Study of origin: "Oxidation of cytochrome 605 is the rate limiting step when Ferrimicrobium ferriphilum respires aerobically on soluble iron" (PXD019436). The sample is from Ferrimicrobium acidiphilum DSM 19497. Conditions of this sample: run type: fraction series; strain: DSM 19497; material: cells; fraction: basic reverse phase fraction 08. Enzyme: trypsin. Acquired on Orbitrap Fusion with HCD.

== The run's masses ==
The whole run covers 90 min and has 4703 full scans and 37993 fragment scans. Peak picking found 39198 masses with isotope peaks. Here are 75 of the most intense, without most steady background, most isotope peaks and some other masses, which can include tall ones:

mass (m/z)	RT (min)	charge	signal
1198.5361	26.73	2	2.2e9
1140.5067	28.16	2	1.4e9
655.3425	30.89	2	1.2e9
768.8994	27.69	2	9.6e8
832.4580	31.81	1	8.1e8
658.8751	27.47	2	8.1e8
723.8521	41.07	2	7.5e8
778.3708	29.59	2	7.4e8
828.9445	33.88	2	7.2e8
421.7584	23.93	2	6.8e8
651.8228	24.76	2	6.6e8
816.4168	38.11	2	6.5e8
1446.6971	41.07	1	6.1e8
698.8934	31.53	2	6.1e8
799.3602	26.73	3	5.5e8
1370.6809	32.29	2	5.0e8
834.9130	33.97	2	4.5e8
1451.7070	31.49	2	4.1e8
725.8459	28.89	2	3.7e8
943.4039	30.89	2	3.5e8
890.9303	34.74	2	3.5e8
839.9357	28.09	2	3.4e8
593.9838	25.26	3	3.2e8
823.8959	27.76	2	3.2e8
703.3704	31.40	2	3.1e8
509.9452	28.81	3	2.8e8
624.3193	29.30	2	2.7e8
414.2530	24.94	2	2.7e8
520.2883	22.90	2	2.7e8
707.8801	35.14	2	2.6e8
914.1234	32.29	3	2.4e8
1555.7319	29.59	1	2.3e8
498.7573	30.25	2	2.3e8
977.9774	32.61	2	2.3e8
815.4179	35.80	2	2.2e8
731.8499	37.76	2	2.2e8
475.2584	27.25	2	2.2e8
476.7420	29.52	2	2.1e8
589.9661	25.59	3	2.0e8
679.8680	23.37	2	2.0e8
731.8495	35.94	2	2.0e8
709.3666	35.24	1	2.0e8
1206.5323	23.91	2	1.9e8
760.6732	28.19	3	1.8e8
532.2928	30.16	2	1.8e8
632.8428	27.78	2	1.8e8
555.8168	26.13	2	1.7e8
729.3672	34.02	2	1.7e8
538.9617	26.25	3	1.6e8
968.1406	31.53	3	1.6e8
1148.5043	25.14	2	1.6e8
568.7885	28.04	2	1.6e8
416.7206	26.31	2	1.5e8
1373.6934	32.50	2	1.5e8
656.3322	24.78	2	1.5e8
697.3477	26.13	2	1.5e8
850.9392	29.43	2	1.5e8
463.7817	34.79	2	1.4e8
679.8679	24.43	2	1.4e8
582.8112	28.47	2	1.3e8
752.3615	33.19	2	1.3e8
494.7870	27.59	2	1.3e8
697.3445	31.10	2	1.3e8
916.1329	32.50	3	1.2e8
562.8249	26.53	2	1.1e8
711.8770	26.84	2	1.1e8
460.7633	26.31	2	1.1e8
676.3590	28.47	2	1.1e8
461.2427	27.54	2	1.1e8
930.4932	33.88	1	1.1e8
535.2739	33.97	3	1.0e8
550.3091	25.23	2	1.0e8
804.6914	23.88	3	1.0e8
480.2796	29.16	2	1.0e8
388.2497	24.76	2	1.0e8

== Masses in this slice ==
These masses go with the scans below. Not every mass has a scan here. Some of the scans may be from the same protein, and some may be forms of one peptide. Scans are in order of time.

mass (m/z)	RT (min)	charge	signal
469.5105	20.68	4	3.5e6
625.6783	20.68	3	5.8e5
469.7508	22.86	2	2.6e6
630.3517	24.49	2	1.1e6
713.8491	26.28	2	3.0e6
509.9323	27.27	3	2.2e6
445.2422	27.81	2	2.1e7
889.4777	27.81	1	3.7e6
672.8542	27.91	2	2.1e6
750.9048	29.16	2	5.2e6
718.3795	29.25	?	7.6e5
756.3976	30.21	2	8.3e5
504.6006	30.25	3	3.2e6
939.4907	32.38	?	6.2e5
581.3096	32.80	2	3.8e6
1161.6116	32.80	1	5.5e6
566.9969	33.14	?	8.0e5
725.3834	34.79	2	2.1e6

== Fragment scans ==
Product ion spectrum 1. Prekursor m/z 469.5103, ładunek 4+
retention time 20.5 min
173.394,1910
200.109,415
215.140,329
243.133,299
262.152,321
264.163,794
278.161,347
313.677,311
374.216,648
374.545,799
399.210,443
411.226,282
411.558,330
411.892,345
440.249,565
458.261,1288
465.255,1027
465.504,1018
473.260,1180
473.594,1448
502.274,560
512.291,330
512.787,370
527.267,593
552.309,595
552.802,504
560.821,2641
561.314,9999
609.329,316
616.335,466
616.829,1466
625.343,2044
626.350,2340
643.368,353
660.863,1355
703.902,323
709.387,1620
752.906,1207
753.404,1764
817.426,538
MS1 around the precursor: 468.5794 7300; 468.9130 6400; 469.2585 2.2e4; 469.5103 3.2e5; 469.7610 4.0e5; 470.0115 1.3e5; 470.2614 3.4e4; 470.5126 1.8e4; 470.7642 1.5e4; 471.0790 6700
Best hit: KLESPAQPLRQ[+0.9840]VGAHSR
Match probability: 85%
Runners-up: KLESPAQ[+0.9840]PLRQVGAHSR (10%)
Source protein: Uncharacterized protein (FEAC_03250, A0A0D8FXF9)
Annotation, assuming the first: y3++ 200.109; LE-CO internal 215.140; LE internal 243.133; y2 262.152; b5++ 278.161; b6++ 313.677; b10+++ 374.216; y10+++ 374.545; y3 399.210; b4-H2O 440.249; b4 458.261; precursor-NH3++++ 465.255; precursor-NH3++++ isotope 465.504; y13+++ 473.260; y13+++ isotope 473.594; y14+++ 502.274; y9++ 512.787; y5 527.267; b10-NH3++ 552.309; y10-NH3++ 552.802; b10++ 560.821; y10++ 561.314; b6-NH3 609.329; b11-H2O++ 616.335; b11-NH3++ 616.829; b11++ 625.343; b6 626.350; y12++ 660.863; y13++ 709.387; y14++ 752.906; y14++ isotope 753.404; y15++ 817.426

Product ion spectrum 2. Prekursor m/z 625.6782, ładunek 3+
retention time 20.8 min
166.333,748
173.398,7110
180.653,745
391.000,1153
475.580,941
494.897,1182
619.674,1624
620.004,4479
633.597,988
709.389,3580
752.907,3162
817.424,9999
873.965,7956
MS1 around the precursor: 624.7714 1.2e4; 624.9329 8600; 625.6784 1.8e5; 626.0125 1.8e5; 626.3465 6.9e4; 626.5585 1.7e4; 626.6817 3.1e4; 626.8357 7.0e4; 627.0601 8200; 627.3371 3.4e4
Same neutral mass as scan 1, in a different charge state and at about the same time. Recurring here: that scan's y13++, y14++ and y15++.
Best hit: KLESPAQPLRQ[+0.9840]VGAHSR
Match probability: 50%
Runners-up: KLESPAQ[+0.9840]PLRQVGAHSR (30%); none of these (20%)
Source protein: Uncharacterized protein (FEAC_03250, A0A0D8FXF9), if the peptide is right
Annotation, assuming the first: precursor-H2O+++ 619.674; precursor-NH3+++ 620.004; y13++ 709.389; y14++ 752.907; y15++ 817.424; y16++ 873.965

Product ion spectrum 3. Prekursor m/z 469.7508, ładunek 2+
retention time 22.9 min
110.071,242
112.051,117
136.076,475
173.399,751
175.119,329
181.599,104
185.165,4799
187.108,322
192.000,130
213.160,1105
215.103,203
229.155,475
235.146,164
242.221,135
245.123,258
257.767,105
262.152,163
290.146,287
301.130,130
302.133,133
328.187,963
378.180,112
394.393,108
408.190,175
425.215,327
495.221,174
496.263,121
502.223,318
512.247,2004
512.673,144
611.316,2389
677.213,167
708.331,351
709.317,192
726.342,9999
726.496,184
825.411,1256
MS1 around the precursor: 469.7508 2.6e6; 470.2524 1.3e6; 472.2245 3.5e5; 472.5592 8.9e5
Best hit: LVDVSYSR
Match probability: 99%
Source protein: DNA polymerase III subunit beta (dnaN, A0A0D8FT37)
Annotation: immonium Y 136.076; y1 175.119; a2 185.165; VS internal 187.108; b2 213.160; VD internal 215.103; y2-NH3 245.123; y2 262.152; DVS internal 302.133; b3 328.187; y3-NH3 408.190; y3 425.215; y4-NH3 495.221; y4 512.247; y5 611.316; y6-H2O 708.331; y6-NH3 709.317; y6 726.342; y7 825.411

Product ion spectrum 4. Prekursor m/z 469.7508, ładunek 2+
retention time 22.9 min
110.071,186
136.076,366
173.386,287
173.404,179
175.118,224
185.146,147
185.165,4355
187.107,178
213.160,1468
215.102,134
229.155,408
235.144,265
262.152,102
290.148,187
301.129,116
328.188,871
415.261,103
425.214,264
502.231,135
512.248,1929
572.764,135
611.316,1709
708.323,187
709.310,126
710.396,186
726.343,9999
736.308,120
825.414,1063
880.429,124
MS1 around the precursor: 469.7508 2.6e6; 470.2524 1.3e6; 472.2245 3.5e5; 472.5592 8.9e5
The same precursor as scan 3 and at about the same time. The peaks in common include scan 3's b3, y1, y2, y3, y4, y5, y6 and y7.
Best hit: LVDVSYSR
Match probability: 99%
Source protein: DNA polymerase III subunit beta (dnaN, A0A0D8FT37)
Annotation: immonium Y 136.076; y1 175.118; a2 185.165; VS internal 187.107; b2 213.160; VD internal 215.102; y2 262.152; b3 328.188; y3 425.214; y4 512.248; y5 611.316; y6-NH3 709.310; y6 726.343; y7 825.414

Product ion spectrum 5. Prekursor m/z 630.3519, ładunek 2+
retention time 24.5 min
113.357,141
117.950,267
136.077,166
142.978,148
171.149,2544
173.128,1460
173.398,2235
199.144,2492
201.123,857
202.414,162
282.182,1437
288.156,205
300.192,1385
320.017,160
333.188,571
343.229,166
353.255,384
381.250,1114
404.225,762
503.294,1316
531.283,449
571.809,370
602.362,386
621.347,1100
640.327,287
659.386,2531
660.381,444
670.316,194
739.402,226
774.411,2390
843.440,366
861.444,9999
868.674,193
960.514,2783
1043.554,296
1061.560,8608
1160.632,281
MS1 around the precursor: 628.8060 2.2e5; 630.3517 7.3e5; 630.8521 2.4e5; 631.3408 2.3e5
Best hit: VVTVSDGVVAGTR
Match probability: 99%
Source protein: Molybdopterin adenylyltransferase (mog, A0A0D8FT89)
Annotation: a2 171.149; VT-CO internal 173.128; b2 199.144; VT internal 201.123; b3-H2O 282.182; TVS internal 288.156; b3 300.192; y3 333.188; b4-H2O 381.250; y4 404.225; y5 503.294; y11++ 531.283; y12-H2O++ 571.809; y6 602.362; precursor-H2O++ 621.347; b7-H2O 640.327; y7 659.386; b8-H2O 739.402; y8 774.411; y9-H2O 843.440; y9 861.444; y10 960.514; y11-H2O 1043.554; y11 1061.560; y12 1160.632

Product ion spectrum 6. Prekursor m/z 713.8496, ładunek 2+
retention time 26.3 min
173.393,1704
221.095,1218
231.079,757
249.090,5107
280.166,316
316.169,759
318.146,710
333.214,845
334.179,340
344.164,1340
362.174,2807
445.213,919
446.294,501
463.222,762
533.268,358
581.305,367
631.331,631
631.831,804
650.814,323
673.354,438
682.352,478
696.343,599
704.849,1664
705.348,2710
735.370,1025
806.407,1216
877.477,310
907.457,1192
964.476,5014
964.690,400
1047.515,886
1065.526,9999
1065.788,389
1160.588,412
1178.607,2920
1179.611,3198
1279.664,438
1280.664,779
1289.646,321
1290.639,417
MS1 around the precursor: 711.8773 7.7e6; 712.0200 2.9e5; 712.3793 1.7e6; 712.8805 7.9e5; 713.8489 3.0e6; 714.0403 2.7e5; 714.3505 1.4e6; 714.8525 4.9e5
Best hit: M[+15.9949]TITGTAC[+57.0215]ELSVK
Match probability: 99%
Source protein: DNA polymerase III subunit beta (dnaN, A0A0D8FT37)
Annotation: a2 221.095; b2-H2O 231.079; b2 249.090; y3 333.214; a3 334.179; b3-H2O 344.164; b3 362.174; b4-H2O 445.213; y4 446.294; b4 463.222; y10++ 533.268; y12-H2O++ 631.331; y12-H2O++ isotope 631.831; precursor-H2O++ 704.849; precursor-H2O++ isotope 705.348; y6 735.370; y7 806.407; y8 907.457; y9 964.476; y10-H2O 1047.515; y10 1065.526; y11-H2O 1160.588; y11 1178.607; y11 isotope 1179.611; y12 1279.664

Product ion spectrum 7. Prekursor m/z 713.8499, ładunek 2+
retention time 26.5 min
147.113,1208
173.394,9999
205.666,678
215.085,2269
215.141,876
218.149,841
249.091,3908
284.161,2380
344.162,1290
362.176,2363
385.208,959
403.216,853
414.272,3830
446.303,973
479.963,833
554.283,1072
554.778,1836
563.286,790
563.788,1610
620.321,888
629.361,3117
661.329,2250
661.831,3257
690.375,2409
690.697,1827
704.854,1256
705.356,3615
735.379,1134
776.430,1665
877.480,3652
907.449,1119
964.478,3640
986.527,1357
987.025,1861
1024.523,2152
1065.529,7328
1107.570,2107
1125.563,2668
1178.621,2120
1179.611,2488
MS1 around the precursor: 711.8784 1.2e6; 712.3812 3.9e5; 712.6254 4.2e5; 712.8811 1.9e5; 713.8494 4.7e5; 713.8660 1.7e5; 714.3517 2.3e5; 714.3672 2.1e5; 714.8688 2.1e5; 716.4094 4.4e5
The same precursor as scan 6 and at about the same time. The peaks in common include that scan's b2, b3, y4, y6, y8, y9, y10 and y11.
Best hit: M[+15.9949]TITGTAC[+57.0215]ELSVK
Match probability: 99%
Source protein: DNA polymerase III subunit beta (dnaN, A0A0D8FT37)
Annotation: y1 147.113; b2 249.091; b3-H2O 344.162; b3 362.176; y4 446.303; precursor-H2O++ 704.854; y6 735.379; y8 907.449; y9 964.478; y10 1065.529; y11 1178.621

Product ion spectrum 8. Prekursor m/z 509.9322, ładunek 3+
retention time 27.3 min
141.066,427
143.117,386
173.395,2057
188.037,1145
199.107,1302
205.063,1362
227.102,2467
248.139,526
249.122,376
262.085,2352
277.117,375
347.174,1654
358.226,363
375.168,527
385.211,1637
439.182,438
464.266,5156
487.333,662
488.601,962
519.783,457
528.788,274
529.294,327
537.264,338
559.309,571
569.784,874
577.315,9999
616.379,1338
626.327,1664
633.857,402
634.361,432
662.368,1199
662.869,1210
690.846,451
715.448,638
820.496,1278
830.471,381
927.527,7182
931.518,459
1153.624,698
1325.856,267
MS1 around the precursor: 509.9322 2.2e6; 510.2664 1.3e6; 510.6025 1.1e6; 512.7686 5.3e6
Best hit: GM[+15.9949]GLPEPDVEALRK
Match probability: 99%
Source protein: Branched-chain-amino-acid aminotransferase (ilvE1, A0A0D8FYM5)
Annotation: b2-CH4SO 141.066; PE-CO internal 199.107; b2 205.063; PE internal 227.102; b3 262.085; a4 347.174; y6++ 358.226; b4 375.168; PEPD internal 439.182; y8++ 464.266; y4 487.333; precursor-CH4SO+++ 488.601; y9-H2O++ 519.783; y9++ 528.788; y9++ isotope 529.294; b6-CH4SO 537.264; y10++ 577.315; y5 616.379; y11++ 633.857; y11++ isotope 634.361; y12++ 662.368; y12++ isotope 662.869; y6 715.448; y7 830.471; y8 927.527; y10 1153.624

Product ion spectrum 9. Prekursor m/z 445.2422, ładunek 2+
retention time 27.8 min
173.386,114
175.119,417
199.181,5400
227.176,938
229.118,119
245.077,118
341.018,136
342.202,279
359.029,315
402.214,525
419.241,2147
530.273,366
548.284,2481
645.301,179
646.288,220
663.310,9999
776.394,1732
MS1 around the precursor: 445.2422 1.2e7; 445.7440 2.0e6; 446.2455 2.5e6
Best hit: LIDEPFR
Match probability: 99%
Source protein: DNA polymerase III subunit beta (dnaN, A0A0D8FT37)
Annotation: y1 175.119; a2 199.181; b2 227.176; ID internal 229.118; DE internal 245.077; b3 342.202; y3-NH3 402.214; y3 419.241; y4-H2O 530.273; y4 548.284; y5-H2O 645.301; y5-NH3 646.288; y5 663.310; y6 776.394

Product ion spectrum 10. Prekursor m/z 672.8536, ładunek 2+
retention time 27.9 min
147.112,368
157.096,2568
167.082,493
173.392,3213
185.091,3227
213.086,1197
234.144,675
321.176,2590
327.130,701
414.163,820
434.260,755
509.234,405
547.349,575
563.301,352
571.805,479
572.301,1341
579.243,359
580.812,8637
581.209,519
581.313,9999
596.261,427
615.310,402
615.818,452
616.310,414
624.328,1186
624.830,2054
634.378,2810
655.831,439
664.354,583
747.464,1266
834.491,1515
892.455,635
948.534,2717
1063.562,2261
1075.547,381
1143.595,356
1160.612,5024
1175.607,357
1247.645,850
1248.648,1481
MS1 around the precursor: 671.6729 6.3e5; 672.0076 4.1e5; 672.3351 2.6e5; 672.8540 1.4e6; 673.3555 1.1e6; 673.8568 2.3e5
Best hit: PSPDNSISLISSK
Match probability: 99%
Source protein: Periplasmic oligopeptide-binding protein (oppA, A0A0D8FXN5)
Annotation: y1 147.112; a2 157.096; b2-H2O 167.082; b2 185.091; PD internal 213.086; y2 234.144; y3 321.176; PDN internal 327.130; SPDN internal 414.163; y4 434.260; y5 547.349; y11-H2O++ 571.805; y11-NH3++ 572.301; y11++ 580.812; y11++ isotope 581.313; y12-NH3++ 615.818; y12++ 624.328; y6 634.378; y7 747.464; y8 834.491; y9 948.534; y10 1063.562; y11-NH3 1143.595; y11 1160.612; y12 1247.645

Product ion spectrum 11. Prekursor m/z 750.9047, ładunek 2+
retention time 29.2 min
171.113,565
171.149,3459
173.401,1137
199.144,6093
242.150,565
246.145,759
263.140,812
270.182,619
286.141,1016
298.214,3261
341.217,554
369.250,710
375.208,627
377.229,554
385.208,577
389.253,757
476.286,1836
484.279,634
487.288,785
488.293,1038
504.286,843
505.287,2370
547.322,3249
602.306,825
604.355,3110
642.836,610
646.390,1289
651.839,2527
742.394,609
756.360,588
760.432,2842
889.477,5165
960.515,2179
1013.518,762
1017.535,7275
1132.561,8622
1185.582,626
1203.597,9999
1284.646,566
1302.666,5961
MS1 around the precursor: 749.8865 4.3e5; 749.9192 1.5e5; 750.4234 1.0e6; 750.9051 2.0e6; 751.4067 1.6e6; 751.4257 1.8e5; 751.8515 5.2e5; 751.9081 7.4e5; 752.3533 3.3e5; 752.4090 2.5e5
Best hit: VVVADGAENVASTLR
Match probability: 99%
Source protein: Molybdopterin adenylyltransferase (mog, A0A0D8FT89)
Annotation: VA internal 171.113; a2 171.149; b2 199.144; VVA internal 270.182; VAD internal 286.141; b3 298.214; b4 369.250; VVAD internal 385.208; y3 389.253; y4 476.286; b5 484.279; y5 547.322; y12++ 602.306; y13-H2O++ 642.836; y6 646.390; y13++ 651.839; precursor-NH3++ 742.394; y7 760.432; y8 889.477; y9 960.515; y10 1017.535; y11 1132.561; y12-H2O 1185.582; y12 1203.597; y13 1302.666

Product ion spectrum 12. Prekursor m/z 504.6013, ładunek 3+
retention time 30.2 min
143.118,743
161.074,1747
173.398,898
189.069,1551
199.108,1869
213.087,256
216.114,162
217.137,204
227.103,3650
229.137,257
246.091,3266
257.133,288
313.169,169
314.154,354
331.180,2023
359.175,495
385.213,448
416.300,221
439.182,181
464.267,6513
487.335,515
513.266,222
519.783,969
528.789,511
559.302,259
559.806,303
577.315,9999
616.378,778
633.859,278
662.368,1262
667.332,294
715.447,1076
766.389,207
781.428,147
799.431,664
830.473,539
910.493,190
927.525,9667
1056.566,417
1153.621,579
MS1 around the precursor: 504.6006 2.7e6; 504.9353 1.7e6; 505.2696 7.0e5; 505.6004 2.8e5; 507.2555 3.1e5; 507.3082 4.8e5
Relative to scan 8, this peptide measures about 15.99 Da lighter. Shared peaks include scan 8's y7, y8, y8++, y9++, y10, y10++, y11++ and y12++. Shifted by that mass: scan 8's b2 to 189.069, b3 to 246.091, b4 to 359.175.
Best hit: GMGLPEPDVEALRK
Match probability: 99%
Source protein: Branched-chain-amino-acid aminotransferase (ilvE1, A0A0D8FYM5)
Annotation: a2 161.074; b2 189.069; PE-CO internal 199.108; PD internal 213.087; PE internal 227.103; b3 246.091; a4 331.180; b4 359.175; y3 416.300; PEPD internal 439.182; y8++ 464.267; y4 487.335; y9-H2O++ 519.783; y9++ 528.789; y10++ 577.315; y5 616.378; y11++ 633.859; y12++ 662.368; y6 715.447; y7 830.473; y8-NH3 910.493; y8 927.525; y9 1056.566; y10 1153.621

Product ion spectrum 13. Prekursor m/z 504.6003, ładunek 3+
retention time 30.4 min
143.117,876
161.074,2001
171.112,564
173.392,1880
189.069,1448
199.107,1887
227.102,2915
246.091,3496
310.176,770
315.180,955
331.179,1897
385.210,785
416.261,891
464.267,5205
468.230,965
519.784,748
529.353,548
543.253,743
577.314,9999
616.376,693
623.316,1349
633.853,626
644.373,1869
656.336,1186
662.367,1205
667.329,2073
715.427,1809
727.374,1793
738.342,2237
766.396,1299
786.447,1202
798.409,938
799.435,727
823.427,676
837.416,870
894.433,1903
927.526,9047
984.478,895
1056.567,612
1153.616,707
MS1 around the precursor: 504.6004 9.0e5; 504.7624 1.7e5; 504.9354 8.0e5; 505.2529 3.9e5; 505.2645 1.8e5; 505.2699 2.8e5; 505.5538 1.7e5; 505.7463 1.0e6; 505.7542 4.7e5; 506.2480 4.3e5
Same precursor as scan 12 and at about the same time. The peaks in common include scan 12's y5, y8, y8++, y9, y10, y10++, y11++ and y12++.
Best hit: GMGLPEPDVEALRK
Match probability: 90%
Source protein: Branched-chain-amino-acid aminotransferase (ilvE1, A0A0D8FYM5)
Annotation: GL-CO internal 143.117; a2 161.074; GL internal 171.112; b2 189.069; PE-CO internal 199.107; PE internal 227.102; b3 246.091; y8++ 464.267; y9-H2O++ 519.784; y10++ 577.314; y5 616.376; y11++ 633.853; y12++ 662.367; y8 927.526; y9 1056.567; y10 1153.616
Probably mixed in: GRVDDLAAADILQR [z=3] - y3 416.261; b5 543.253; y5 644.373; b6 656.336; b7 727.374; y7 786.447; b8 798.409; b10 984.478

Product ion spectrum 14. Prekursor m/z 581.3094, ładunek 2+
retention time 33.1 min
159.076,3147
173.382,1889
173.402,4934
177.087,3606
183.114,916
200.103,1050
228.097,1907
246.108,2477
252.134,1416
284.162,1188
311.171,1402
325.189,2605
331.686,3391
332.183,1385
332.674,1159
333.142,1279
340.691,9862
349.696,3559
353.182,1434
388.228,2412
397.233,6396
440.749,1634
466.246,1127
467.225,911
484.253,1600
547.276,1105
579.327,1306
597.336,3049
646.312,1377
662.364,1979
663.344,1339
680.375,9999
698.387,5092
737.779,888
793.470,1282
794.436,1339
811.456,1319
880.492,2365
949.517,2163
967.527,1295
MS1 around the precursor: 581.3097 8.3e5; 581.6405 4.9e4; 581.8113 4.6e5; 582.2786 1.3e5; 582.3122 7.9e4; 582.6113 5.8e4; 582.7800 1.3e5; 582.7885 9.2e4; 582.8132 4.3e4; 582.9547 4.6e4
Best hit: QAGINITLSSAS
Match probability: 99%
Source protein: Periplasmic oligopeptide-binding protein (oppA, A0A0D8FXN5)
Annotation: y2-H2O 159.076; y2 177.087; b2 200.103; y3-H2O 246.108; y4-H2O 333.142; b4-NH3 353.182; b5-H2O 466.246; b5-NH3 467.225; b5 484.253; y6-H2O 547.276; b6-H2O 579.327; b6 597.336; b7-H2O 680.375; b7 698.387; b8-H2O 793.470; b8-NH3 794.436; b8 811.456; b9-H2O 880.492; b10-H2O 967.527

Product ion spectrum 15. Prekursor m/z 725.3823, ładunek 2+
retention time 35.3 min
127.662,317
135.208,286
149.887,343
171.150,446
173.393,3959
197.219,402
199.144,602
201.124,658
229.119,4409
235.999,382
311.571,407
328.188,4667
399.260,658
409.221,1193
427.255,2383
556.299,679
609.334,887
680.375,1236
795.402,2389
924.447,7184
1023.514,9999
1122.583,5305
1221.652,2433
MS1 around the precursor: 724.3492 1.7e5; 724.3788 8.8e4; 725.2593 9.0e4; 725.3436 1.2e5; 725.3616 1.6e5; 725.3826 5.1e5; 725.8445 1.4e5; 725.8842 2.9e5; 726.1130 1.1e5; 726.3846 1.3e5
Best hit: VEVVVEDATVSFR
Match probability: 99%
Source protein: DNA polymerase III subunit beta (dnaN, A0A0D8FT37)
Annotation: VV-CO internal 171.150; VV internal 199.144; a2 201.124; b2 229.119; b3 328.188; a4 399.260; y3 409.221; b4 427.255; y5 609.334; y6 680.375; y7 795.402; y8 924.447; y9 1023.514; y10 1122.583; y11 1221.652

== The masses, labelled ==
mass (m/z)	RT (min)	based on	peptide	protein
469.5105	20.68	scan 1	KLESPAQPLRQ[+0.9840]VGAHSR (site uncertain)	Uncharacterized protein (A0A0D8FXF9)
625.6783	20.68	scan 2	KLESPAQPLRQ[+0.9840]VGAHSR (uncertain)	Uncharacterized protein (A0A0D8FXF9), if the peptide is right
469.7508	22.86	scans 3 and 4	LVDVSYSR	dnaN
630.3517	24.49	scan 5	VVTVSDGVVAGTR	mog
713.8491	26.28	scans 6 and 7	M[+15.9949]TITGTAC[+57.0215]ELSVK	dnaN
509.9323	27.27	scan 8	GM[+15.9949]GLPEPDVEALRK	ilvE1
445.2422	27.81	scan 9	LIDEPFR	dnaN
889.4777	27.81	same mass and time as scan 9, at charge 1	LIDEPFR	dnaN
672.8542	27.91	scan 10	PSPDNSISLISSK	oppA
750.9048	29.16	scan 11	VVVADGAENVASTLR	mog
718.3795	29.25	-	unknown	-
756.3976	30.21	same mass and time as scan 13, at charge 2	GMGLPEPDVEALRK	ilvE1
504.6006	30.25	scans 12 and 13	GMGLPEPDVEALRK	ilvE1
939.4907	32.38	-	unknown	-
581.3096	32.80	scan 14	QAGINITLSSAS	oppA
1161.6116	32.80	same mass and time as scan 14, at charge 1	QAGINITLSSAS	oppA
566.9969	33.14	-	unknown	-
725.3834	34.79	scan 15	VEVVVEDATVSFR	dnaN

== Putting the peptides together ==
- Scans 3, 4, 6, 7, 9 and 15: 4 peptides of DNA polymerase III subunit beta (dnaN, A0A0D8FT37). These scans cover residues 82-94, 235-241, 246-253 and 284-296 of its 368 residues.
- Scans 5 and 11: 2 peptides of Molybdopterin adenylyltransferase (mog, A0A0D8FT89). These scans cover residues 6-18 and 41-55 of its 160 residues.
- Scans 10 and 14: 2 peptides of Periplasmic oligopeptide-binding protein (oppA, A0A0D8FXN5). These scans cover residues 489-500 and 593-605 of its 626 residues.